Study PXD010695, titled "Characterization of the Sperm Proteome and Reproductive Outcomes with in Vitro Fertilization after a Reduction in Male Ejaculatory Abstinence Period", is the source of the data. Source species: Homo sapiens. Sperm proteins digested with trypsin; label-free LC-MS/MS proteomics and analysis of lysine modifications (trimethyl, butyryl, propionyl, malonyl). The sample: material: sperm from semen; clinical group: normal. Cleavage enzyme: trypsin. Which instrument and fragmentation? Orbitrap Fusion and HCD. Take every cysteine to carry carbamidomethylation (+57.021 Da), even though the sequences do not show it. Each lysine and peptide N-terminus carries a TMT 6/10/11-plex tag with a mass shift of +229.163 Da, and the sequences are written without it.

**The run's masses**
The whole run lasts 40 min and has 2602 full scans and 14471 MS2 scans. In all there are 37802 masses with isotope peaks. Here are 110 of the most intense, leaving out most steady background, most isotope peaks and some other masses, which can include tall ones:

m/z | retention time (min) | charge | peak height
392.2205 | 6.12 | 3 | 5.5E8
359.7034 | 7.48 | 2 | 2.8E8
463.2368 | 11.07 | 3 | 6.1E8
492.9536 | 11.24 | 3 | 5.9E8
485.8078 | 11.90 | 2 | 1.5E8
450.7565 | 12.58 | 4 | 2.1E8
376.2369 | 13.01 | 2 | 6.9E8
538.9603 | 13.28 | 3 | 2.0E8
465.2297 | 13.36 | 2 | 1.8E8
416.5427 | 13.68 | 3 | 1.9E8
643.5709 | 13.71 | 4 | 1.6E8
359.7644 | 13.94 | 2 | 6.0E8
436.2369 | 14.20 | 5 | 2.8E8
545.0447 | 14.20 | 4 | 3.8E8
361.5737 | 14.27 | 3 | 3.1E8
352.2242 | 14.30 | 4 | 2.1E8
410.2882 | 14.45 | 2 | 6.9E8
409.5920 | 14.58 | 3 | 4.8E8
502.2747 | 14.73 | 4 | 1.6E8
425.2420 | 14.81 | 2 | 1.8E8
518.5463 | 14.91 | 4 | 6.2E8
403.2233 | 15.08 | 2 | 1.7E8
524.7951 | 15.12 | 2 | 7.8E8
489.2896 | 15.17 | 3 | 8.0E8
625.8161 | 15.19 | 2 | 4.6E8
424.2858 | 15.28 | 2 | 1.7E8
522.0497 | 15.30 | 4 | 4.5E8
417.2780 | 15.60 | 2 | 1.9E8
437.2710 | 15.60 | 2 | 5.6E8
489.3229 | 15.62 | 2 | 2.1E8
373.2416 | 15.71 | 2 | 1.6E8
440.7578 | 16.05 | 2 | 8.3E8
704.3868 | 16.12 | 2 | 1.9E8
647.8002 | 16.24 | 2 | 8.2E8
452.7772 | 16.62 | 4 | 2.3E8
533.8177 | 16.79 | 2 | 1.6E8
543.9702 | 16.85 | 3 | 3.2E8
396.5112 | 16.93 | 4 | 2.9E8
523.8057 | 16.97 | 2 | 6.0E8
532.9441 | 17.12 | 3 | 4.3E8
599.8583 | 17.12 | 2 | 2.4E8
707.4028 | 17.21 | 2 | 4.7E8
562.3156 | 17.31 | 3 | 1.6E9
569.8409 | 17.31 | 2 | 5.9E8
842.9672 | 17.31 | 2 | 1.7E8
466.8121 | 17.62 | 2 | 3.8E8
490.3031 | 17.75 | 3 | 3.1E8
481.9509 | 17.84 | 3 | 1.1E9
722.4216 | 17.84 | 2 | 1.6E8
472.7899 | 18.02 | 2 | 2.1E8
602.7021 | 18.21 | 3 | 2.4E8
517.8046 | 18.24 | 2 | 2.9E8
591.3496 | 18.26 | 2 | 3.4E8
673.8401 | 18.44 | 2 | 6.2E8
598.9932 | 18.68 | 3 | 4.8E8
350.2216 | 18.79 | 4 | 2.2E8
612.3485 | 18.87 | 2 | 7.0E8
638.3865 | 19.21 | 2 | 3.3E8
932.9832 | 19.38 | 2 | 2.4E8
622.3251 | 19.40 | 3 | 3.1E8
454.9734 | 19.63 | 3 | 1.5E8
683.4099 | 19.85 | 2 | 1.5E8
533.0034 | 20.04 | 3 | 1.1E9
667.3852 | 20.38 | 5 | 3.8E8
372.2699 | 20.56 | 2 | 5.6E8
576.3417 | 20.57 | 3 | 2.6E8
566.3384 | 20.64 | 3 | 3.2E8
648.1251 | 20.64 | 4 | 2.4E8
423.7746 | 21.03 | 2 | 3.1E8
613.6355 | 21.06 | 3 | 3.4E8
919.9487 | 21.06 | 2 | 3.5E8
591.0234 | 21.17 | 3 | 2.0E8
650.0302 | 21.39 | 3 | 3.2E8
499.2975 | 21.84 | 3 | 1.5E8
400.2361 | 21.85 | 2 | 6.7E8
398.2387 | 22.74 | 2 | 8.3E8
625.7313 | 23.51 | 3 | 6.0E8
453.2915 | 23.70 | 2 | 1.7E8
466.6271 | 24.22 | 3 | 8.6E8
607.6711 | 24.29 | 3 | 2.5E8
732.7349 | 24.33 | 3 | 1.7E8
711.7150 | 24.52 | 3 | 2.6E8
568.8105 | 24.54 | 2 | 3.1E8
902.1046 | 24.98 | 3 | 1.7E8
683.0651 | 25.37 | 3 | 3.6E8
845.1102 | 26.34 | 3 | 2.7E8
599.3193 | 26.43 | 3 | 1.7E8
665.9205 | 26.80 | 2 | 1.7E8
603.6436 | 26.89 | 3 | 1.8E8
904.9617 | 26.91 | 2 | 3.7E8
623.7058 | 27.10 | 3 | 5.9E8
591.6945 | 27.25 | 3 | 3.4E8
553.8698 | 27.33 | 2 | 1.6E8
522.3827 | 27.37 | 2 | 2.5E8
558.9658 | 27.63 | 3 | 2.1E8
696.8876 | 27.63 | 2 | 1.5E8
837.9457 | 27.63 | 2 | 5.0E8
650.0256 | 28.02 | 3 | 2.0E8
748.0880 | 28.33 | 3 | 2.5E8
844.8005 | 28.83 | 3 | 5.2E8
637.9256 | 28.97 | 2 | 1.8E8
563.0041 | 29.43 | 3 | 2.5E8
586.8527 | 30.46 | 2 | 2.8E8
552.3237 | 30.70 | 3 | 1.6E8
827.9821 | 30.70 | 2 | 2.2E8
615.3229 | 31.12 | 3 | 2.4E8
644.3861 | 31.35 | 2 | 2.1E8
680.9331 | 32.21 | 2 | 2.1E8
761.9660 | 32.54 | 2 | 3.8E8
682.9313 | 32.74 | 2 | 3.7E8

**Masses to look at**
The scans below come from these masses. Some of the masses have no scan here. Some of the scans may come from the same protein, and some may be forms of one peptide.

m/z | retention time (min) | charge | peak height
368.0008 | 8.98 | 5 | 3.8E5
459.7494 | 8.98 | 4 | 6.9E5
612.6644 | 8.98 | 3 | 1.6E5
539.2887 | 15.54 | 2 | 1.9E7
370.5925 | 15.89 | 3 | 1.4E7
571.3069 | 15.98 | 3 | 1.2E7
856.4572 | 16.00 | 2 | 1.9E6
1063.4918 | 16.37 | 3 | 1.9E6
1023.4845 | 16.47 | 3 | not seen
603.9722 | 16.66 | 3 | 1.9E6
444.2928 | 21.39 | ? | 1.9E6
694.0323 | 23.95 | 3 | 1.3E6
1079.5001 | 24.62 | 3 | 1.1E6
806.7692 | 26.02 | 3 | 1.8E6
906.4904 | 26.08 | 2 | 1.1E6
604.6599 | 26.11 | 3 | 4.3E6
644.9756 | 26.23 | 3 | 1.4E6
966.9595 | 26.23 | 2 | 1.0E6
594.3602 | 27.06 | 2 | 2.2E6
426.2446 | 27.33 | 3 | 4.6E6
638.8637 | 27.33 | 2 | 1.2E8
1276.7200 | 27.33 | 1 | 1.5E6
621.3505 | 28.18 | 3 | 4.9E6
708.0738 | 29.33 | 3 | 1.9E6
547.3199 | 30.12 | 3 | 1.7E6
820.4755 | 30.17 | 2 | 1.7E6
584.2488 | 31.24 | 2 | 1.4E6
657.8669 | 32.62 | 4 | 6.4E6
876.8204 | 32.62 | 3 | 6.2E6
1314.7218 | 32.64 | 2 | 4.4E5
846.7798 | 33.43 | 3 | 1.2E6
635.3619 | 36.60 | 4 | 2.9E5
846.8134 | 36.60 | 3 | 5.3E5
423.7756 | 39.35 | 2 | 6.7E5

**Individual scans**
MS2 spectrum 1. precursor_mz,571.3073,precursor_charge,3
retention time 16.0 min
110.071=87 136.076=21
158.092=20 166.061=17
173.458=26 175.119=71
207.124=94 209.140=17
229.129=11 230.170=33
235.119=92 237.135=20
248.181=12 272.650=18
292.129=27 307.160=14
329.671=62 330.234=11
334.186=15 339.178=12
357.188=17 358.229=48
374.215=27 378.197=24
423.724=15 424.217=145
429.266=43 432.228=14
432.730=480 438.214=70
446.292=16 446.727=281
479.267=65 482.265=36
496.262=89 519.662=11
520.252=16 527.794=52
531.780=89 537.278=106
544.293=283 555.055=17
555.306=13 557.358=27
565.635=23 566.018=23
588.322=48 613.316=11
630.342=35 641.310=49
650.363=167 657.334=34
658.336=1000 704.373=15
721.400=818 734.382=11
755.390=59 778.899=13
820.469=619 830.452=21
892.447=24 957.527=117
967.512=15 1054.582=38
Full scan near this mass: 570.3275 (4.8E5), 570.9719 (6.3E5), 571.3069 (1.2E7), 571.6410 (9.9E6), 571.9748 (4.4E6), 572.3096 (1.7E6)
Peak identities: [(175.119, "y1 +R"), (374.215, "y3 +QA"), (537.278, "y4 +Y"), (650.363, "y5 +L"), (721.400, "y6 +A"), (820.469, "y7 +V"), (957.527, "y8 +H"), (479.267, "y8++"), (1054.582, "y9 +P"), (527.794, "y9++"), (358.229, "b1 +Q"), (429.266, "b2 +A"), (544.293, "b3 +D"), (658.336, "b4 +N"), (755.390, "b5 +P"), (892.447, "b6 +H"), (446.727, "b6++"), (496.262, "b7++ +V"), (531.780, "b8++ +A"), (588.322, "b9++ +L"), (158.092, "y1-NH3"), (229.129, "y2-NH3"), (357.188, "y3-NH3"), (520.252, "y4-NH3"), (704.373, "y6-NH3"), (641.310, "b4-NH3"), (438.214, "b6-NH3++"), (330.234, "a1"), (630.342, "a4"), (565.635, "precursor-NH3+++"), (207.124, "int PH-CO"), (209.140, "int HV-CO"), (235.119, "int PH"), (237.135, "int HV"), (292.129, "int YQ"), (334.186, "int PHV"), (110.071, "imm(H)"), (136.076, "imm(Y)"), (230.170, "cleaved tag")]
Candidates, best first:
  QADNPHVALYQAR (0.99)
Protein: Hypoxia up-regulated protein 1 (HYOU1, Q9Y4L1)

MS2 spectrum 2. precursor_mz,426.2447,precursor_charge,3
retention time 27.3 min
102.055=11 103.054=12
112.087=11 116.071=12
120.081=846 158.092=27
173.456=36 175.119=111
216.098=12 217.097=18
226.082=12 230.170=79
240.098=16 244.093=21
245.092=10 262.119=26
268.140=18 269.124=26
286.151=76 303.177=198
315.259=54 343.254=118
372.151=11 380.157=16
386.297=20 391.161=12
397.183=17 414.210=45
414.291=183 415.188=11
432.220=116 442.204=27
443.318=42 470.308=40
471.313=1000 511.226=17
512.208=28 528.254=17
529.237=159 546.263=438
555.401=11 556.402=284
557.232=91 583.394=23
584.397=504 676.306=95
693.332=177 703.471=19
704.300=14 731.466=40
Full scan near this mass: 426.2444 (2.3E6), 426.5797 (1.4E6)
Peak identities: [(175.119, "y1 +R"), (303.177, "y2 +Q"), (432.220, "y3 +E"), (546.263, "y4 +N"), (693.332, "y5 +F"), (343.254, "b1 +L"), (414.291, "b2 +A"), (471.313, "b3 +G"), (584.397, "b4 +L"), (731.466, "b5 +F"), (158.092, "y1-NH3"), (286.151, "y2-NH3"), (414.210, "y3-H2O"), (528.254, "y4-H2O"), (529.237, "y4-NH3"), (676.306, "y5-NH3"), (315.259, "a1"), (386.297, "a2"), (443.318, "a3"), (556.402, "a4"), (703.471, "a5"), (216.098, "int NE-CO"), (226.082, "int NE-H2O"), (244.093, "int NE"), (262.119, "int FN"), (372.151, "int NEQ"), (391.161, "int FNE"), (102.055, "imm(E)"), (112.087, "imm(R-NH3)"), (120.081, "imm(F)"), (230.170, "cleaved tag")]
Candidates, best first:
  LAGLFNEQR (0.99)
Protein: Hypoxia up-regulated protein 1 (HYOU1, Q9Y4L1)

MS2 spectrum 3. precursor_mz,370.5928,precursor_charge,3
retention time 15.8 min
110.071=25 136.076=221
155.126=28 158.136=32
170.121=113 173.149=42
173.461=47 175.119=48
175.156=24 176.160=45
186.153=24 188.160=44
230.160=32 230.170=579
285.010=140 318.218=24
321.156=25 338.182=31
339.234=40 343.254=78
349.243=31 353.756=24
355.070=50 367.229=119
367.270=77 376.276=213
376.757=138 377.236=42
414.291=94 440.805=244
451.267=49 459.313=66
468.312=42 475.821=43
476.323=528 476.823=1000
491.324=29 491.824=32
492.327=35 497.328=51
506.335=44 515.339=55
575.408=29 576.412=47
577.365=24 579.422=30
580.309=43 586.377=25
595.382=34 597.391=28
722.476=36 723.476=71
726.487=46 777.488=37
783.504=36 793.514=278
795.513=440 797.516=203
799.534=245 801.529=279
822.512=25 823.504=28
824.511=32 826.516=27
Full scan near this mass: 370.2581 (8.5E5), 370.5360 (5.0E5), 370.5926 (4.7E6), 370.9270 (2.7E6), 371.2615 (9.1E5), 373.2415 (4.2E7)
Peak identities: nothing assigned
Candidates, best first: unassigned

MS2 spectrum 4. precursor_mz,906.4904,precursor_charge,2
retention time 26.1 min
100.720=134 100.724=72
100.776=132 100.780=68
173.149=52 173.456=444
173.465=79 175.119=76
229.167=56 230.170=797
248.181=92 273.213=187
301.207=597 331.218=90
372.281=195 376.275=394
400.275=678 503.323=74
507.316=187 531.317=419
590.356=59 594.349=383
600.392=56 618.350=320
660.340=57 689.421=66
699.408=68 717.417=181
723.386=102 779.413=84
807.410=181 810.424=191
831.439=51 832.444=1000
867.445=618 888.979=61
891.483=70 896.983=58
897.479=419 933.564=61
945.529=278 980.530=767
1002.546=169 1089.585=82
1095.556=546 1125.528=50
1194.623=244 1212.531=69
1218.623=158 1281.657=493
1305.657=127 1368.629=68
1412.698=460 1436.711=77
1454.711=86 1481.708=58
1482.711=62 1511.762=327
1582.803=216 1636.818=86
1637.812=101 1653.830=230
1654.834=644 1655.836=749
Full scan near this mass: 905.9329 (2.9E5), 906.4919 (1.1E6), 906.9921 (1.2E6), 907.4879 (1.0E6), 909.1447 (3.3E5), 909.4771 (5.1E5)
Peak identities: [(376.275, "y1 +K"), (507.316, "y2 +M"), (594.349, "y3 +S"), (723.386, "y4 +E"), (810.424, "y5 +S"), (867.445, "y6 +G"), (980.530, "y7 +L"), (1095.556, "y8 +D"), (1194.623, "y9 +V"), (1281.657, "y10 +S"), (1412.698, "y11 +M"), (1511.762, "y12 +V"), (301.207, "b1 +A"), (400.275, "b2 +V"), (531.317, "b3 +M"), (618.350, "b4 +S"), (717.417, "b5 +V"), (832.444, "b6 +D"), (945.529, "b7 +L"), (1002.546, "b8 +G"), (1089.585, "b9 +S"), (1218.623, "b10 +E"), (1305.657, "b11 +S"), (699.408, "b5-H2O"), (273.213, "a1"), (372.281, "a2"), (503.323, "a3"), (590.356, "a4"), (689.421, "a5"), (897.479, "precursor-H2O++"), (230.170, "cleaved tag")]
Candidates, best first:
  AVMSVDLGSESMK (0.99)
Protein: Hypoxia up-regulated protein 1 (HYOU1, Q9Y4L1)

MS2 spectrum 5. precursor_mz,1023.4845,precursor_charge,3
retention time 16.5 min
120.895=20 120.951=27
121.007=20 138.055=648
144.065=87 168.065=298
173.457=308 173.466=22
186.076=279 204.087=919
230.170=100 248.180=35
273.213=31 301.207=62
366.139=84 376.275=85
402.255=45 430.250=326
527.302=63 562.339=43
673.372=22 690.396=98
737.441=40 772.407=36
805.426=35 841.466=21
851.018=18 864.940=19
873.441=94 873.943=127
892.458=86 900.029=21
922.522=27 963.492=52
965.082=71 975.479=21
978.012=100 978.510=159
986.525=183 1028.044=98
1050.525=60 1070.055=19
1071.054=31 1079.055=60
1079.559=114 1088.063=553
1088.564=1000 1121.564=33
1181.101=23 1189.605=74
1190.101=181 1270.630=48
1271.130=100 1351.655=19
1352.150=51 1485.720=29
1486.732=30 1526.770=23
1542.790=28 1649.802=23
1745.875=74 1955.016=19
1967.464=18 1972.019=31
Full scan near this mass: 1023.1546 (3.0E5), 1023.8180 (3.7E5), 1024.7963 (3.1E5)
Peak identities: [(376.275, "y1 +K"), (562.339, "y3 +GE"), (690.396, "y4 +Q"), (805.426, "y5 +D"), (892.458, "y6 +S"), (963.492, "y7 +A"), (1050.525, "y8 +S"), (1121.564, "y9 +A"), (1542.790, "y13"), (301.207, "b1 +A"), (430.250, "b2 +E"), (527.302, "b3 +P"), (737.441, "b5 +PL"), (922.522, "b7 +NA"), (673.372, "y4-NH3"), (273.213, "a1"), (402.255, "a2"), (138.055, "HexNAc fragment oxonium"), (144.065, "HexNAc fragment oxonium"), (168.065, "HexNAc-2H2O oxonium"), (186.076, "HexNAc-H2O oxonium"), (204.087, "HexNAc oxonium"), (366.139, "HexHexNAc oxonium"), (986.525, "Y0++"), (1088.063, "Y1++"), (1189.605, "Y2++"), (1270.630, "Y3++"), (1351.655, "Y4++"), (1972.019, "Y0"), (230.170, "cleaved tag"), (1088.564, "Y1++ 13C"), (1190.101, "Y2++ 13C"), (1271.130, "Y3++ 13C"), (1352.150, "Y4++ 13C")]
Candidates, best first:
  AEPPLN[Glycan:HexNAc3Hex3]ASASDQGEK picked at isotope +1 (0.90)
Protein: Hypoxia up-regulated protein 1 (HYOU1, Q9Y4L1)

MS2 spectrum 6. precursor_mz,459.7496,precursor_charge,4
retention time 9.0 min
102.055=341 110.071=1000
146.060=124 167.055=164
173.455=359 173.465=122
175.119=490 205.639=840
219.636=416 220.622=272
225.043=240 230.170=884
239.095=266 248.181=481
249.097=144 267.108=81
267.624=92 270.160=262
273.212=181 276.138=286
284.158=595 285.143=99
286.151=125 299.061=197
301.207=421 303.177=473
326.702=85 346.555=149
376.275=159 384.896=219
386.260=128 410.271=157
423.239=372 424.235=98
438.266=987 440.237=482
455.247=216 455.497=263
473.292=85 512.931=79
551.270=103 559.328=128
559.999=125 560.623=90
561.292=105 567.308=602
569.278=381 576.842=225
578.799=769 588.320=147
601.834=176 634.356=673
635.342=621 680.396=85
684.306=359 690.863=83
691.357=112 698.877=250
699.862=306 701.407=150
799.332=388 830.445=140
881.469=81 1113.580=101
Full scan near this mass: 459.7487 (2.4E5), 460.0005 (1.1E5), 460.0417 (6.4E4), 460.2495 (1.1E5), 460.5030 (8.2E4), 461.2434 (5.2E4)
Peak identities: [(175.119, "y1 +R"), (303.177, "y2 +Q"), (440.237, "y3 +H"), (220.622, "y3++"), (569.278, "y4 +E"), (285.143, "y4++"), (684.306, "y5 +D"), (799.332, "y6 +D"), (578.799, "y7++ +K"), (635.342, "y8++ +L"), (699.862, "y9++ +E"), (301.207, "b1 +A"), (438.266, "b2 +H"), (219.636, "b2++"), (567.308, "b3 +E"), (284.158, "b3++"), (680.396, "b4 +L"), (346.555, "b5+++ +K"), (576.842, "b6++ +D"), (384.896, "b6+++"), (634.356, "b7++ +D"), (423.239, "b7+++"), (698.877, "b8++ +E"), (286.151, "y2-NH3"), (551.270, "y4-H2O"), (276.138, "y4-H2O++"), (690.863, "y9-H2O++"), (273.212, "a1"), (410.271, "a2"), (455.247, "precursor-H2O++++"), (455.497, "precursor-NH3++++"), (249.097, "int HE-H2O"), (267.108, "int HE"), (473.292, "int KD"), (588.320, "int KDD"), (701.407, "int LKDD"), (102.055, "imm(E)"), (110.071, "imm(H)"), (230.170, "cleaved tag")]
Candidates, best first:
  AHELKDDEHQR (0.99)
Protein: AFG1-like ATPase (AFG1L, Q8WV93)

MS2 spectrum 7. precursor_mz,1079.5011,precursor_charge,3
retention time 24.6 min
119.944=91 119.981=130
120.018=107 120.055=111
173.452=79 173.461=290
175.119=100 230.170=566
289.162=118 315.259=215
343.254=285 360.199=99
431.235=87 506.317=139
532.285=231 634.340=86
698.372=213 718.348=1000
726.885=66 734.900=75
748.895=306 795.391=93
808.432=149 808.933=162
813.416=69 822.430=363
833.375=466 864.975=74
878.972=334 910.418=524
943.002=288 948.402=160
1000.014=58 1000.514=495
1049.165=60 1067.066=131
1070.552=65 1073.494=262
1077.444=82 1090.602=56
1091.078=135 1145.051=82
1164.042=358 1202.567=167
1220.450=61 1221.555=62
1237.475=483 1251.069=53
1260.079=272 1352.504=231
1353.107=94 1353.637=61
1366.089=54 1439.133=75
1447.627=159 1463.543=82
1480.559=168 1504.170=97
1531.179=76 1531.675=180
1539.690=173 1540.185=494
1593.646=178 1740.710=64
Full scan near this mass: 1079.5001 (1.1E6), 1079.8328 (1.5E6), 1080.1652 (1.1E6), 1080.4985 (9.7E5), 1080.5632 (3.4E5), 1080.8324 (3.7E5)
Peak identities: [(175.119, "y1 +R"), (289.162, "y3 +GG"), (360.199, "y4 +A"), (431.235, "y5 +A"), (532.285, "y6 +T"), (718.348, "y8 +GE"), (833.375, "y9 +D"), (948.402, "y10 +D"), (1077.444, "y11 +E"), (1237.475, "y12 +C"), (1352.504, "y13 +D"), (1480.559, "y14 +Q"), (1593.646, "y15 +L"), (1740.710, "y16 +F"), (1164.042, "y19++ +KQT"), (1221.555, "y20++ +D"), (1366.089, "y22++ +CE"), (1447.627, "y23++ +Y"), (343.254, "b1 +I"), (506.317, "b2 +Y"), (795.391, "b4 +CE"), (910.418, "b5 +D"), (634.340, "b6++ +K"), (698.372, "b7++ +Q"), (748.895, "b8++ +T"), (822.430, "b9++ +F"), (878.972, "b10++ +L"), (943.002, "b11++ +Q"), (1000.514, "b12++ +D"), (1145.051, "b14++ +CE"), (1202.567, "b15++ +D"), (1260.079, "b16++ +D"), (1353.107, "b18++ +GE"), (1220.450, "y12-NH3"), (1463.543, "y14-NH3"), (813.416, "b9-H2O++"), (1251.069, "b16-H2O++"), (315.259, "a1"), (1073.494, "precursor-H2O+++"), (230.170, "cleaved tag")]
Candidates, best first:
  IYCEDKQTFLQDCEDDGETAAGGR (0.99)
Protein: Protein IMPACT (IMPACT, Q9P2X3)

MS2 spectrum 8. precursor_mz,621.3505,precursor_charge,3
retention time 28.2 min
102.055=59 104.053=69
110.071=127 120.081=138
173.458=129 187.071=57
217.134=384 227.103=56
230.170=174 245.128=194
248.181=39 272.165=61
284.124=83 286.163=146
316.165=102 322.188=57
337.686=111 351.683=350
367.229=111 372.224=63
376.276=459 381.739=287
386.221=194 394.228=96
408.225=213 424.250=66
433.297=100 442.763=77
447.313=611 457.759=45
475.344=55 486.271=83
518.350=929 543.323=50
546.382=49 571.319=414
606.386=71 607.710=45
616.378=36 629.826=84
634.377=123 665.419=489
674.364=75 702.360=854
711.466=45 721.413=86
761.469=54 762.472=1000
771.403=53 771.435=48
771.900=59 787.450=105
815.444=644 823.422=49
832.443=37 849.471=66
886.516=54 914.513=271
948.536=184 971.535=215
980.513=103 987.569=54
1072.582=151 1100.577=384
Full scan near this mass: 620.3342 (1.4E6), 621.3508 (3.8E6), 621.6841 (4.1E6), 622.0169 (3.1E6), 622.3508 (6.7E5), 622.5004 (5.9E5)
Peak identities: [(376.276, "y1 +K"), (447.313, "y2 +A"), (518.350, "y3 +A"), (665.419, "y4 +F"), (762.472, "y5 +P"), (381.739, "y5++"), (948.536, "y7 +GE"), (367.229, "b1 +H"), (424.250, "b2 +G"), (571.319, "b3 +F"), (286.163, "b3++"), (702.360, "b4 +M"), (351.683, "b4++"), (815.444, "b5 +L"), (408.225, "b5++"), (914.513, "b6 +V"), (457.759, "b6++"), (971.535, "b7 +G"), (486.271, "b7++"), (1100.577, "b8 +E"), (543.323, "a3"), (674.364, "a4"), (787.450, "a5"), (886.516, "a6"), (1072.582, "a8"), (187.071, "int GE"), (217.134, "int PF-CO"), (227.103, "int EP"), (245.128, "int PF"), (284.124, "int GEP"), (316.165, "int PFA"), (102.055, "imm(E)"), (104.053, "imm(M)"), (110.071, "imm(H)"), (120.081, "imm(F)"), (230.170, "cleaved tag")]
Candidates, best first:
  HGFMLVGEPFAAK (0.99)
Protein: Dynein axonemal heavy chain 12 (DNAH12, Q6ZR08)

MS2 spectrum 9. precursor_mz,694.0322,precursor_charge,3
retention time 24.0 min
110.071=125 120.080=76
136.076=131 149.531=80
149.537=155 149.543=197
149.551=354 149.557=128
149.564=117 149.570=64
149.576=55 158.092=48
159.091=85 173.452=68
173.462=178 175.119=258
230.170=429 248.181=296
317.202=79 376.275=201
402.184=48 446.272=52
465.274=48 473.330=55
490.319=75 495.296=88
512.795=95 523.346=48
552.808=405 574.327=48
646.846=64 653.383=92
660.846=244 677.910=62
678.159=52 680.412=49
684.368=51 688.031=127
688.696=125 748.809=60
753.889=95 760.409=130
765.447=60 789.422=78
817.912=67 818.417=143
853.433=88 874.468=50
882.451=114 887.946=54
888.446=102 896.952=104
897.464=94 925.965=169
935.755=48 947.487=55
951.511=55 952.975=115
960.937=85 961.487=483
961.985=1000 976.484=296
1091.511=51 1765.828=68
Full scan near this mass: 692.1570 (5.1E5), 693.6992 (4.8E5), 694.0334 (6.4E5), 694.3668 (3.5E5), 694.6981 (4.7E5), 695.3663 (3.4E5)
Peak identities: [(175.119, "y1 +R"), (446.272, "y4 +ASL"), (574.327, "y5 +Q"), (760.409, "y6 +W"), (976.484, "y8 +SE"), (1091.511, "y9 +D"), (882.451, "y12++ +WKE"), (317.202, "b1 +S"), (495.296, "b4++ +WKE"), (552.808, "b5++ +D"), (660.846, "b7++ +SE"), (753.889, "b8++ +W"), (817.912, "b9++ +Q"), (853.433, "b10++ +A"), (896.952, "b11++ +S"), (158.092, "y1-NH3"), (887.946, "b11-H2O++"), (688.031, "precursor-H2O+++"), (159.091, "imm(W)"), (230.170, "cleaved tag"), (888.446, "b11-H2O++ 13C")]
Candidates, best first:
  SWKEDSEWQASLR (0.99)
Protein: SH2 domain-containing protein 4A (SH2D4A, Q9H788)

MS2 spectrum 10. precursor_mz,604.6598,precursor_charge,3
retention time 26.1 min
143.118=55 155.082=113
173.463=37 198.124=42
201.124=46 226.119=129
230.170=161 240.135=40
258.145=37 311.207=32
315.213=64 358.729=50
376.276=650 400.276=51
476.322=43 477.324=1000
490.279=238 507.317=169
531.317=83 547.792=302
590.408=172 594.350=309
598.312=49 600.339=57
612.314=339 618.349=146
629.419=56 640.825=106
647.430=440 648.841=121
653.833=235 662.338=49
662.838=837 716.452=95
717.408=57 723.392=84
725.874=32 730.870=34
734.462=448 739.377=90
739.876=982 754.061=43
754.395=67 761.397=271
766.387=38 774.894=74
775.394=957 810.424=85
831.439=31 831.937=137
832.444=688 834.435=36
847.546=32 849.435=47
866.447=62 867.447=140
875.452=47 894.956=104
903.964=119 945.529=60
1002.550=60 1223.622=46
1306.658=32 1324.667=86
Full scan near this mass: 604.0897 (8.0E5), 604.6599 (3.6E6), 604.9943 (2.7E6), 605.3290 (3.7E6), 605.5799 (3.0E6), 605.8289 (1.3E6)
Same neutral mass as scan 4, in a different charge state and at about the same time. Recurring here: that scan's b7, b8, y1, y2, y3, y4, y5 and y6.
Peak identities: [(376.276, "y1 +K"), (507.317, "y2 +M"), (594.350, "y3 +S"), (723.392, "y4 +E"), (810.424, "y5 +S"), (867.447, "y6 +G"), (400.276, "b2 +AV"), (531.317, "b3 +M"), (618.349, "b4 +S"), (832.444, "b6 +VD"), (945.529, "b7 +L"), (1002.550, "b8 +G"), (849.435, "y6-H2O"), (600.339, "b4-H2O"), (240.135, "int LGS-H2O"), (258.145, "int LGS"), (230.170, "cleaved tag")]
Candidates, best first:
  AVMSVDLGSESMK (0.99)
Protein: Hypoxia up-regulated protein 1 (HYOU1, Q9Y4L1)

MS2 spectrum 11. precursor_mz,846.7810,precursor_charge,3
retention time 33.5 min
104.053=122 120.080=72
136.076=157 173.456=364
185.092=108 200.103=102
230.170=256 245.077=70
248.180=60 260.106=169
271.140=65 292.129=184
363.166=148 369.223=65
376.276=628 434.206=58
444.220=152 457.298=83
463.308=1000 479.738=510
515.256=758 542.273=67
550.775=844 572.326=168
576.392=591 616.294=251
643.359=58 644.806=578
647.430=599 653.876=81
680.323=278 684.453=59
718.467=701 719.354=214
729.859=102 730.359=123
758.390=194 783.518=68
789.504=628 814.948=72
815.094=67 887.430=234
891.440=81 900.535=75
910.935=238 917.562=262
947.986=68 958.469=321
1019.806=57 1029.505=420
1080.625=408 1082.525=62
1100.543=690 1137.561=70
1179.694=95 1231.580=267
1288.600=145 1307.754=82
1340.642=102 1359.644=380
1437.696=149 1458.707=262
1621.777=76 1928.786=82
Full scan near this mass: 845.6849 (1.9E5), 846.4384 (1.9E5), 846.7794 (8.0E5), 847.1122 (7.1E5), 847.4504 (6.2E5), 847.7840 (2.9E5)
Peak identities: [(376.276, "y1 +K"), (463.308, "y2 +S"), (576.392, "y3 +L"), (647.430, "y4 +A"), (718.467, "y5 +A"), (789.504, "y6 +A"), (917.562, "y7 +Q"), (1080.625, "y8 +Y"), (1179.694, "y9 +V"), (1307.754, "y11 +GA"), (457.298, "b2 +NI"), (572.326, "b3 +N[Deamidated]"), (643.359, "b4 +A"), (758.390, "b5 +D"), (887.430, "b6 +E"), (958.469, "b7 +A"), (1029.505, "b8 +A"), (1100.543, "b9 +A"), (1231.580, "b10 +M"), (1288.600, "b11 +G"), (1359.644, "b12 +A"), (1458.707, "b13 +V"), (1621.777, "b14 +Y"), (900.535, "y7-NH3"), (1082.525, "b9-H2O"), (200.103, "int QA"), (245.077, "int DE"), (260.106, "int AMG"), (271.140, "int QAA"), (292.129, "int YQ"), (363.166, "int YQA"), (434.206, "int YQAA"), (104.053, "imm(M)"), (136.076, "imm(Y)"), (230.170, "cleaved tag")]
Candidates, best first:
  NIN[Deamidated]ADEAAAMGAVYQAAALSK (0.90)
  N[Deamidated]INADEAAAMGAVYQAAALSK (0.10)
Too few site-determining ions to place the modification firmly.
Protein: Hypoxia up-regulated protein 1 (HYOU1, Q9Y4L1)

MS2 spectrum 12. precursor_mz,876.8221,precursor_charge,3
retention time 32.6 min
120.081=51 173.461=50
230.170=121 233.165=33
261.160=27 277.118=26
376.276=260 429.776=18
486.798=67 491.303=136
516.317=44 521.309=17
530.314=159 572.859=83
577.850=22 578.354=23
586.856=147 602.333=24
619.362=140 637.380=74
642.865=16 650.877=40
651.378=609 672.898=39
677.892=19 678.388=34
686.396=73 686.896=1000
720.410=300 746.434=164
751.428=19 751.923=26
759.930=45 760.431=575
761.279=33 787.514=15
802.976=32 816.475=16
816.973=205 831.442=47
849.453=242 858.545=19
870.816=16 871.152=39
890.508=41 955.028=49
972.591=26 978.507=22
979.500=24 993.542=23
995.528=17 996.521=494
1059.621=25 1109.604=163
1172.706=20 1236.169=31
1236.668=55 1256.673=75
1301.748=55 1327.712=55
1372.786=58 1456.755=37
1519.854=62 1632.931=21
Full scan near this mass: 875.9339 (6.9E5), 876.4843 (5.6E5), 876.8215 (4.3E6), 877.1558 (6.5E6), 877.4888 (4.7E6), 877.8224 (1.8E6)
Peak identities: [(376.276, "y1 +K"), (491.303, "y2 +D"), (619.362, "y3 +Q"), (720.410, "y4 +T"), (849.453, "y5 +E"), (996.521, "y6 +F"), (1109.604, "y7 +I"), (1256.673, "y8 +F"), (1327.712, "y9 +A"), (1456.755, "y10 +E"), (787.514, "b3 +EKA"), (858.545, "b4 +A"), (429.776, "b4++"), (972.591, "b5 +N"), (486.798, "b5++"), (1059.621, "b6 +S"), (530.314, "b6++"), (1172.706, "b7 +L"), (586.856, "b7++"), (1301.748, "b8 +E"), (651.378, "b8++"), (1372.786, "b9 +A"), (686.896, "b9++"), (1519.854, "b10 +F"), (760.431, "b10++"), (1632.931, "b11 +I"), (816.973, "b11++"), (890.508, "b12++ +F"), (955.028, "b13++ +E"), (602.333, "y3-NH3"), (831.442, "y5-H2O"), (978.507, "y6-H2O"), (979.500, "y6-NH3"), (521.309, "b6-H2O++"), (577.850, "b7-H2O++"), (642.865, "b8-NH3++"), (677.892, "b9-H2O++"), (678.388, "b9-NH3++"), (751.428, "b10-H2O++"), (751.923, "b10-NH3++"), (870.816, "precursor-H2O+++"), (871.152, "precursor-NH3+++"), (233.165, "int FI-CO"), (261.160, "int FI"), (277.118, "int FE"), (120.081, "imm(F)"), (230.170, "cleaved tag"), (578.354, "b7-H2O++ 13C")]
Candidates, best first:
  EKAANSLEAFIFETQDK (0.98)
Protein: Hypoxia up-regulated protein 1 (HYOU1, Q9Y4L1)

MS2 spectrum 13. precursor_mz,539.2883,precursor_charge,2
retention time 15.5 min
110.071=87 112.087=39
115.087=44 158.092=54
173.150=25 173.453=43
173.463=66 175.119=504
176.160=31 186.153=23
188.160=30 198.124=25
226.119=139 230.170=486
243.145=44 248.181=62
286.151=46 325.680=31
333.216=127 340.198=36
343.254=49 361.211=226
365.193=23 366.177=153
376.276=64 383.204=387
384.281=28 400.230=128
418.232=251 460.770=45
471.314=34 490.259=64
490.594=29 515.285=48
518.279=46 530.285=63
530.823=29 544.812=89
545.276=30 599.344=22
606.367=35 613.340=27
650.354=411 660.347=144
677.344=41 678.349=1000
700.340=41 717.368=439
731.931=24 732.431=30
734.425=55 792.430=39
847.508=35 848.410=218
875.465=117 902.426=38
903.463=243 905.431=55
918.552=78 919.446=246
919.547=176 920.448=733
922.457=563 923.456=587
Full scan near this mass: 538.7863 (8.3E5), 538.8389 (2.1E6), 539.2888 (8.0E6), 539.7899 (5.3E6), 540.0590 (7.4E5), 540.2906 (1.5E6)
Peak identities: [(175.119, "y1 +R"), (400.230, "y3 +PQ"), (660.347, "y5 +PY"), (717.368, "y6 +G"), (361.211, "b1 +M"), (418.232, "b2 +G"), (515.285, "b3 +P"), (678.349, "b4 +Y"), (903.463, "b6 +PQ"), (158.092, "y1-NH3"), (286.151, "y2-NH3"), (383.204, "y3-NH3"), (700.340, "y6-NH3"), (333.216, "a1"), (650.354, "a4"), (875.465, "a6"), (530.285, "precursor-H2O++"), (198.124, "int PQ-CO"), (226.119, "int PQ"), (112.087, "imm(R-NH3)"), (230.170, "cleaved tag")]
Candidates, best first:
  MGPYPQR (0.98)
Protein: Hypoxia up-regulated protein 1 (HYOU1, Q9Y4L1)

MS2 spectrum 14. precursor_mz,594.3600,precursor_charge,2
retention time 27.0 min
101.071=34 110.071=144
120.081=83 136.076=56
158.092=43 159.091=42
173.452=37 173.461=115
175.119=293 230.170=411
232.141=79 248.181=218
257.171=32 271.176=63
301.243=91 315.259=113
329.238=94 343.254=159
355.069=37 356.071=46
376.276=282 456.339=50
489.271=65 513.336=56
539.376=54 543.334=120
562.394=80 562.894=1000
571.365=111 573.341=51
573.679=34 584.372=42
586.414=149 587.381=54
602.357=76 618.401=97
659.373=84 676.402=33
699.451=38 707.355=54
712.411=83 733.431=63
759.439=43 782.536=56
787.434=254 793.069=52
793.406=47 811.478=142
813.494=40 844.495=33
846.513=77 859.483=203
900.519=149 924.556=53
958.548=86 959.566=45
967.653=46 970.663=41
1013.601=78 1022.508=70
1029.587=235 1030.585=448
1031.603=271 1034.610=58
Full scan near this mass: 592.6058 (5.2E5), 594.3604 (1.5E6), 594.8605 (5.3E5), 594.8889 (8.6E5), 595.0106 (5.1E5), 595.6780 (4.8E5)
Peak identities: [(175.119, "y1 +R"), (699.451, "y6"), (859.483, "y7 +C"), (329.238, "b1 +V"), (489.271, "b2 +C"), (602.357, "b3 +I"), (659.373, "b4 +G"), (787.434, "b5 +Q"), (900.519, "b6 +I"), (1013.601, "b7 +L"), (158.092, "y1-NH3"), (271.176, "y2-NH3"), (301.243, "a1"), (759.439, "a5"), (101.071, "imm(Q)"), (230.170, "cleaved tag")]
Candidates, best first:
  VCIGQILR (0.99)
Protein: Focadhesin (FOCAD, Q5VW36)

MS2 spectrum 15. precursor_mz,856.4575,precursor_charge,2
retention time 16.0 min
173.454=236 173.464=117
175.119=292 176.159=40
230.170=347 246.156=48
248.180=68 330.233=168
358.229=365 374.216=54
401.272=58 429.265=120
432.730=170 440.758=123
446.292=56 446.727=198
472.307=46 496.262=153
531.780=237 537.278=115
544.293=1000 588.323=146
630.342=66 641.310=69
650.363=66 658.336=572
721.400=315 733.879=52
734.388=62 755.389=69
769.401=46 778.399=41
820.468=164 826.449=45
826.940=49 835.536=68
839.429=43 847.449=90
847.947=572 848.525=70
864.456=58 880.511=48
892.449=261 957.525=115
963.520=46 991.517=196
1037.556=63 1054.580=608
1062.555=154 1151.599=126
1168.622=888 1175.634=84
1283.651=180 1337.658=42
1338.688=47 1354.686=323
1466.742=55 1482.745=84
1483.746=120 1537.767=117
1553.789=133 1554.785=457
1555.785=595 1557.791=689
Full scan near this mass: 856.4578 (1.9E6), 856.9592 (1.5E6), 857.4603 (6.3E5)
Same neutral mass as scan 1, in a different charge state and at about the same time. Shared peaks include that scan's y1, y3, y4, y5, y6, y7, y8 and y9.
Peak identities: [(175.119, "y1 +R"), (246.156, "y2 +A"), (374.216, "y3 +Q"), (537.278, "y4 +Y"), (650.363, "y5 +L"), (721.400, "y6 +A"), (820.468, "y7 +V"), (957.525, "y8 +H"), (1054.580, "y9 +P"), (1168.622, "y10 +N"), (1283.651, "y11 +D"), (1354.686, "y12 +A"), (358.229, "b1 +Q"), (429.265, "b2 +A"), (544.293, "b3 +D"), (658.336, "b4 +N"), (755.389, "b5 +P"), (892.449, "b6 +H"), (446.727, "b6++"), (991.517, "b7 +V"), (496.262, "b7++"), (1062.555, "b8 +A"), (531.780, "b8++"), (1175.634, "b9 +L"), (588.323, "b9++"), (733.879, "b11++ +YQ"), (769.401, "b12++ +A"), (1037.556, "y9-NH3"), (1151.599, "y10-NH3"), (1337.658, "y12-NH3"), (641.310, "b4-NH3"), (330.233, "a1"), (401.272, "a2"), (630.342, "a4"), (864.456, "a6"), (963.520, "a7"), (847.449, "precursor-H2O++"), (847.947, "precursor-NH3++"), (230.170, "cleaved tag")]
Candidates, best first:
  QADNPHVALYQAR (0.99)
Protein: Hypoxia up-regulated protein 1 (HYOU1, Q9Y4L1)

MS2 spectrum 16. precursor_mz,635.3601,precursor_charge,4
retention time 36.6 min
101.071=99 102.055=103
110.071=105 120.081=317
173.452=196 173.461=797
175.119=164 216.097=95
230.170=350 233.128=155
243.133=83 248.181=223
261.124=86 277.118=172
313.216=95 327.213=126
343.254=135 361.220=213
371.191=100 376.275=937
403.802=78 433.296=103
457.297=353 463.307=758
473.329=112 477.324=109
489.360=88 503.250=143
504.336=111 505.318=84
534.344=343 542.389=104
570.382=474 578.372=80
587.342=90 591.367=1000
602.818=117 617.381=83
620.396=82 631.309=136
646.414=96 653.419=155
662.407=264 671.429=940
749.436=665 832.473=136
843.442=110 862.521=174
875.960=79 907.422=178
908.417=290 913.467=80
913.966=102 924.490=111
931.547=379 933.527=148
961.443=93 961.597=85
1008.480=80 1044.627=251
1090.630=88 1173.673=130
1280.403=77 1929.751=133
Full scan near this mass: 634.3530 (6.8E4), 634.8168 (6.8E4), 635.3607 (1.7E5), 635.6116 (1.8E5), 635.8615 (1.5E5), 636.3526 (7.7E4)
Peak identities: [(376.275, "y1 +K"), (463.307, "y2 +S"), (534.344, "y3 +A"), (591.367, "y4 +G"), (662.407, "y5 +A"), (749.436, "y6 +S"), (862.521, "y7 +I"), (961.597, "y8 +V"), (1090.630, "y9 +E"), (343.254, "b1 +L"), (457.297, "b2 +N"), (570.382, "b3 +L"), (671.429, "b4 +T"), (931.547, "b6 +PY"), (1044.627, "b7 +L"), (1173.673, "b8 +E"), (653.419, "b4-H2O"), (542.389, "a3"), (216.097, "int SAG"), (233.128, "int PY-CO"), (243.133, "int LE"), (261.124, "int PY"), (277.118, "int FE"), (371.191, "int LEQ"), (503.250, "int PYLE"), (631.309, "int PYLEQ"), (101.071, "imm(Q)"), (102.055, "imm(E)"), (120.081, "imm(F)"), (230.170, "cleaved tag")]
Candidates, best first:
  LNLTPYLEQFEVISAGASK (0.99)
Protein: Dynein axonemal heavy chain 12 (DNAH12, Q6ZR08)

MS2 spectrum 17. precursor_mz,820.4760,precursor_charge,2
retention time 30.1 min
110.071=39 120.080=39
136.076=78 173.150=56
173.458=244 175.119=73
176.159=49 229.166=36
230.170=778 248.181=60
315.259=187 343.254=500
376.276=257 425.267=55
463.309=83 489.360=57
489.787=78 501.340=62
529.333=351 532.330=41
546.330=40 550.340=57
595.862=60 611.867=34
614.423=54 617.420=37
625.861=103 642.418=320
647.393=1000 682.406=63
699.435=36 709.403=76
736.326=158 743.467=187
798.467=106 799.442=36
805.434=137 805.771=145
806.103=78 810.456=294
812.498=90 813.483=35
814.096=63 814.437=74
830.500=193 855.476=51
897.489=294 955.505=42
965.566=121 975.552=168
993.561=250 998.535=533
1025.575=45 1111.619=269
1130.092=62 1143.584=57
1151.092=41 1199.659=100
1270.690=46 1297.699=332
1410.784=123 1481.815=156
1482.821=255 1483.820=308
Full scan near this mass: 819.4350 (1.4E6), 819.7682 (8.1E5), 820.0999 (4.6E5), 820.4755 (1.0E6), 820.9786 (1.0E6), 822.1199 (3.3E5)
Peak identities: [(376.276, "y1 +K"), (463.309, "y2 +S"), (550.340, "y3 +S"), (647.393, "y4 +P"), (810.456, "y5 +Y"), (897.489, "y6 +S"), (998.535, "y7 +T"), (1111.619, "y8 +L"), (1297.699, "y9 +W"), (343.254, "b1 +L"), (529.333, "b2 +W"), (642.418, "b3 +L"), (743.467, "b4 +T"), (830.500, "b5 +S"), (993.561, "b6 +Y"), (532.330, "y3-H2O"), (975.552, "b6-H2O"), (315.259, "a1"), (501.340, "a2"), (614.423, "a3"), (965.566, "a6"), (136.076, "imm(Y)"), (230.170, "cleaved tag")]
Candidates, best first:
  LWLTSYPSSK (0.99)
Protein: Dynein axonemal heavy chain 12 (DNAH12, Q6ZR08)

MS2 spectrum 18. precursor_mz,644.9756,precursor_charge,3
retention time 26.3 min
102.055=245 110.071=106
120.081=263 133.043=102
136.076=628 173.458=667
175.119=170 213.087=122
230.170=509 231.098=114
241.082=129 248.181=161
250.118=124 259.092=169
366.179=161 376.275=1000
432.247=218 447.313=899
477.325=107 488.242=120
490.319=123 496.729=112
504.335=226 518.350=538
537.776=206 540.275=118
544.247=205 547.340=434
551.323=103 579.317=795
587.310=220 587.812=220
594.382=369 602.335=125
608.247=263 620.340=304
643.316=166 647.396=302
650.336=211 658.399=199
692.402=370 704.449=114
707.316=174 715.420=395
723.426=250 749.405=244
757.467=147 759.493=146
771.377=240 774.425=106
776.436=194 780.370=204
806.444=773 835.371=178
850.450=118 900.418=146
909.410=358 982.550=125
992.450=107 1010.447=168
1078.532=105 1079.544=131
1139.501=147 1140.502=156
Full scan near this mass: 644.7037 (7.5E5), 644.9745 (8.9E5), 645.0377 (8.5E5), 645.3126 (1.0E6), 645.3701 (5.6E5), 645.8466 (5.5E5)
Peak identities: [(175.119, "y1 +R"), (608.247, "y5"), (707.316, "y6 +V"), (835.371, "y7 +Q"), (432.247, "b2 +AM"), (579.317, "b3 +F"), (692.402, "b4 +I"), (806.444, "b5 +N"), (544.247, "y5-CH4SO"), (643.316, "y6-CH4SO"), (771.377, "y7-CH4SO"), (900.418, "y8-CH4SO"), (551.323, "a3"), (102.055, "imm(E)"), (120.081, "imm(F)"), (136.076, "imm(Y)"), (230.170, "cleaved tag")]
Candidates, best first:
  AMFINYEQVNM[Oxidation]GDR (0.99)
Protein: Leucine carboxyl methyltransferase 1 (LCMT1, Q9UIC8)

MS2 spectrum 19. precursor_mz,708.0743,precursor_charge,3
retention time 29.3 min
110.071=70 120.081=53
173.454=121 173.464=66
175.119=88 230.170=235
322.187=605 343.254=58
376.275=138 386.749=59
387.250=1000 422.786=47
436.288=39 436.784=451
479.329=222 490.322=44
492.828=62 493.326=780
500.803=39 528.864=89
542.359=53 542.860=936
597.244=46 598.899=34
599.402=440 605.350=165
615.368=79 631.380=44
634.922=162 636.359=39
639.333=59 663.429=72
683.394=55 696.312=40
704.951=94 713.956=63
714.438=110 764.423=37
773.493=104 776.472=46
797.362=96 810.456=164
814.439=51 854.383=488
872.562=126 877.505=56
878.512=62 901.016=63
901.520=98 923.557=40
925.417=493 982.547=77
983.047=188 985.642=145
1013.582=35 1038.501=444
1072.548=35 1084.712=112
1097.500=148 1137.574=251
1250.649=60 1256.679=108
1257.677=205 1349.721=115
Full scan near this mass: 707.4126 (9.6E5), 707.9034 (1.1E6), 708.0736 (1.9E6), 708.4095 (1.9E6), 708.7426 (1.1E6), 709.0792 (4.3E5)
Peak identities: [(175.119, "y1 +R"), (322.187, "y2 +F"), (597.244, "y4 +CD"), (696.312, "y5 +V"), (797.362, "y6 +T"), (854.383, "y7 +G"), (925.417, "y8 +A"), (1038.501, "y9 +L"), (1137.574, "y10 +V"), (1250.649, "y11 +I"), (1349.721, "y12 +V"), (773.493, "b3 +KAD"), (387.250, "b3++"), (872.562, "b4 +V"), (436.784, "b4++"), (985.642, "b5 +I"), (493.326, "b5++"), (1084.712, "b6 +V"), (542.860, "b6++"), (599.402, "b7++ +L"), (634.922, "b8++ +A"), (663.429, "b9++ +G"), (713.956, "b10++ +T"), (901.016, "b13++ +VCD"), (704.951, "b10-H2O++"), (120.081, "imm(F)"), (230.170, "cleaved tag"), (901.520, "b13++ 13C")]
Candidates, best first:
  KADVIVLAGTVCDFR (0.99)
Protein: 2-hydroxyacyl-CoA lyase 2 (ILVBL, A1L0T0)

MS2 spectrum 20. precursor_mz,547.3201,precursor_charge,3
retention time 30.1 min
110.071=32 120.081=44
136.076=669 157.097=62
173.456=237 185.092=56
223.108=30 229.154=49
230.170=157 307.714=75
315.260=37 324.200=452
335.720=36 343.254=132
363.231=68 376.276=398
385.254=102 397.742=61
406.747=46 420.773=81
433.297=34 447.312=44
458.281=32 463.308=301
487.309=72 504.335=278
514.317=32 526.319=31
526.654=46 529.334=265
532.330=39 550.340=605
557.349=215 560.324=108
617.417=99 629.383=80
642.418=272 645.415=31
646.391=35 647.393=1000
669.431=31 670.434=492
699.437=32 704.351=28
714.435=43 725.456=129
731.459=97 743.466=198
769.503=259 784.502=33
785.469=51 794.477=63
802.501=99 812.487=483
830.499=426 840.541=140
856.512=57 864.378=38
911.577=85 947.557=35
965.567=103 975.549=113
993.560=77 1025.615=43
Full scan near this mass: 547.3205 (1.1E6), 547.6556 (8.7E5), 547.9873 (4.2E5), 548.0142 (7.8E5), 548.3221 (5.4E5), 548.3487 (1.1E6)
Same neutral mass as scan 17, in a different charge state and at about the same time. The peaks in common include scan 17's b3, b4, b5, b6, y1, y2, y3 and y4.
Peak identities: [(376.276, "y1 +K"), (463.308, "y2 +S"), (550.340, "y3 +S"), (647.393, "y4 +P"), (324.200, "y4++"), (343.254, "b1 +L"), (529.334, "b2 +W"), (642.418, "b3 +L"), (743.466, "b4 +T"), (830.499, "b5 +S"), (993.560, "b6 +Y"), (532.330, "y3-H2O"), (629.383, "y4-H2O"), (725.456, "b4-H2O"), (812.487, "b5-H2O"), (975.549, "b6-H2O"), (315.260, "a1"), (802.501, "a5"), (965.567, "a6"), (157.097, "int PS-CO"), (185.092, "int PS"), (136.076, "imm(Y)"), (230.170, "cleaved tag")]
Candidates, best first:
  LWLTSYPSSK (0.99)
Protein: Dynein axonemal heavy chain 12 (DNAH12, Q6ZR08)

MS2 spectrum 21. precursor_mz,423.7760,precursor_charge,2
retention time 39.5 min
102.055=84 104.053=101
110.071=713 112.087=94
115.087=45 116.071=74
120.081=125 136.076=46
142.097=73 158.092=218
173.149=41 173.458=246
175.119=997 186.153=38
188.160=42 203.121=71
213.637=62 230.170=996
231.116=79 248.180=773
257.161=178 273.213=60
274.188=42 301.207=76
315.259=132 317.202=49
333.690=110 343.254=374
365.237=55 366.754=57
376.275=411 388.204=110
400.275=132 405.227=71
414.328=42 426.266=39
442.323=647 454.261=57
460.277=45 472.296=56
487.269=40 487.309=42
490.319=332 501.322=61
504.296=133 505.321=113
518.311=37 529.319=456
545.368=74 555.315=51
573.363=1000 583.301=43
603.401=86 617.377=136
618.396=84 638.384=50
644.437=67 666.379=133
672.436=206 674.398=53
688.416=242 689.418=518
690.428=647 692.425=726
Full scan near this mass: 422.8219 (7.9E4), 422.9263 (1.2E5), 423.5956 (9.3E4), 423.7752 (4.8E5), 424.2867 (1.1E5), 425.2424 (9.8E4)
Peak identities: nothing assigned
Candidates, best first: unassigned

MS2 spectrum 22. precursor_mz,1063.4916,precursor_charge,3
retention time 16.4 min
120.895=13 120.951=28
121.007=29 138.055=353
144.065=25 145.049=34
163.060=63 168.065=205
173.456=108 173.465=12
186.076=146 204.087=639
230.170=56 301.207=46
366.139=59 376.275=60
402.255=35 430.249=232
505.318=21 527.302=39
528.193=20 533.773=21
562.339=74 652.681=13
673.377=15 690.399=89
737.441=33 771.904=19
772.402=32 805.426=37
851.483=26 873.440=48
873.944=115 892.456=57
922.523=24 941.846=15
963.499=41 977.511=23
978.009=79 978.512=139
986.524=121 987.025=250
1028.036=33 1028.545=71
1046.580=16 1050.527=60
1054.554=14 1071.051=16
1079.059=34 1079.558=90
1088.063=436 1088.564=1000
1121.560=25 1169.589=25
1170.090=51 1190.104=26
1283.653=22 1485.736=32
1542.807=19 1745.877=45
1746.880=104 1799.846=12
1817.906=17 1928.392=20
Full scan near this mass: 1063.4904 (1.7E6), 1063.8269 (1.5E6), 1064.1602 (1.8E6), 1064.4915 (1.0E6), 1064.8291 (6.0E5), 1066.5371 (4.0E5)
Peak identities: [(376.275, "y1 +K"), (505.318, "y2 +E"), (562.339, "y3 +G"), (690.399, "y4 +Q"), (805.426, "y5 +D"), (892.456, "y6 +S"), (963.499, "y7 +A"), (1050.527, "y8 +S"), (1121.560, "y9 +A"), (1542.807, "y13"), (771.904, "y13++"), (301.207, "b1 +A"), (430.249, "b2 +E"), (527.302, "b3 +P"), (737.441, "b5 +PL"), (851.483, "b6 +N"), (922.523, "b7 +A"), (673.377, "y4-NH3"), (402.255, "a2"), (138.055, "HexNAc fragment oxonium"), (144.065, "HexNAc fragment oxonium"), (168.065, "HexNAc-2H2O oxonium"), (186.076, "HexNAc-H2O oxonium"), (204.087, "HexNAc oxonium"), (366.139, "HexHexNAc oxonium"), (528.193, "Hex2HexNAc oxonium"), (986.524, "Y0++"), (1088.063, "Y1++"), (230.170, "cleaved tag"), (772.402, "y13++ 13C"), (987.025, "Y0++ 13C"), (1088.564, "Y1++ 13C")]
Candidates, best first:
  AEPPLN[Glycan:HexNAc2Hex5]ASASDQGEK (0.90)
Protein: Hypoxia up-regulated protein 1 (HYOU1, Q9Y4L1)

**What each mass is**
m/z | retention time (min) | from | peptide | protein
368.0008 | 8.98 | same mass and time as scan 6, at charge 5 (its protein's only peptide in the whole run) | AHELKDDEHQR | AFG1L (rests on one peptide)
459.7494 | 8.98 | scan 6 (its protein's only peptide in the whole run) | AHELKDDEHQR | AFG1L (rests on one peptide)
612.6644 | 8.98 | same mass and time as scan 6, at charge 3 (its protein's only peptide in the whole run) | AHELKDDEHQR | AFG1L (rests on one peptide)
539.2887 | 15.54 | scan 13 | MGPYPQR | HYOU1
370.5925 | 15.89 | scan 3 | no label | -
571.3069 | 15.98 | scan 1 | QADNPHVALYQAR | HYOU1
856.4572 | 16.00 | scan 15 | QADNPHVALYQAR | HYOU1
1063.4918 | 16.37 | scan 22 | AEPPLN[Glycan:HexNAc2Hex5]ASASDQGEK | HYOU1
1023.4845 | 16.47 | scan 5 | AEPPLN[Glycan:HexNAc3Hex3]ASASDQGEK picked at isotope +1 | HYOU1
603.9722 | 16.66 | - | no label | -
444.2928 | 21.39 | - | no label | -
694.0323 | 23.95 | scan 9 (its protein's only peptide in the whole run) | SWKEDSEWQASLR | SH2D4A (rests on one peptide)
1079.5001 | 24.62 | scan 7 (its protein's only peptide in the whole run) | IYCEDKQTFLQDCEDDGETAAGGR | IMPACT (rests on one peptide)
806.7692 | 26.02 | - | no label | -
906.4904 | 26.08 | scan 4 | AVMSVDLGSESMK | HYOU1
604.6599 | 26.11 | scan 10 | AVMSVDLGSESMK | HYOU1
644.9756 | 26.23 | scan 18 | AMFINYEQVNM[Oxidation]GDR | LCMT1
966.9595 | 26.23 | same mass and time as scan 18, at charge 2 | AMFINYEQVNM[Oxidation]GDR | LCMT1
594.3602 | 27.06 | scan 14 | VCIGQILR | FOCAD
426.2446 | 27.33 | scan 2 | LAGLFNEQR | HYOU1
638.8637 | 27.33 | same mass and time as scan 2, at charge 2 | LAGLFNEQR | HYOU1
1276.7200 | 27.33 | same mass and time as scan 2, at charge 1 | LAGLFNEQR | HYOU1
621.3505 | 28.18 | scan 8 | HGFMLVGEPFAAK | DNAH12
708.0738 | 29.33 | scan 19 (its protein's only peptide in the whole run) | KADVIVLAGTVCDFR | ILVBL (rests on one peptide)
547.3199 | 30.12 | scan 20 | LWLTSYPSSK | DNAH12
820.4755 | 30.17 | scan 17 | LWLTSYPSSK | DNAH12
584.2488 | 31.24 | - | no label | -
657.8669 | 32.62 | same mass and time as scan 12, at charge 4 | EKAANSLEAFIFETQDK | HYOU1
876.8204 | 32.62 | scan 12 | EKAANSLEAFIFETQDK | HYOU1
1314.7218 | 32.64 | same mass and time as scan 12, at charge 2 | EKAANSLEAFIFETQDK | HYOU1
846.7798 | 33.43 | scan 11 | NIN[Deamidated]ADEAAAMGAVYQAAALSK (site uncertain) | HYOU1
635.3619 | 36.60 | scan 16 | LNLTPYLEQFEVISAGASK | DNAH12
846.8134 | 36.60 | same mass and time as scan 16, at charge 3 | LNLTPYLEQFEVISAGASK | DNAH12
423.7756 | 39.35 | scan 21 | no label | -

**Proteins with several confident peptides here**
- Scans 1, 2, 4, 5, 10, 11, 12, 13, 15 and 22: 7 peptides of Hypoxia up-regulated protein 1 (HYOU1, Q9Y4L1). These scans cover residues 34-46, 107-119, 283-291, 408-428, 473-479, 737-753 and 926-940 of its 999 residues.
- Scans 8, 16, 17 and 20: 3 peptides of Dynein axonemal heavy chain 12 (DNAH12, Q6ZR08). These scans cover residues 804-822, 1528-1540 and 2584-2593 of its 3092 residues.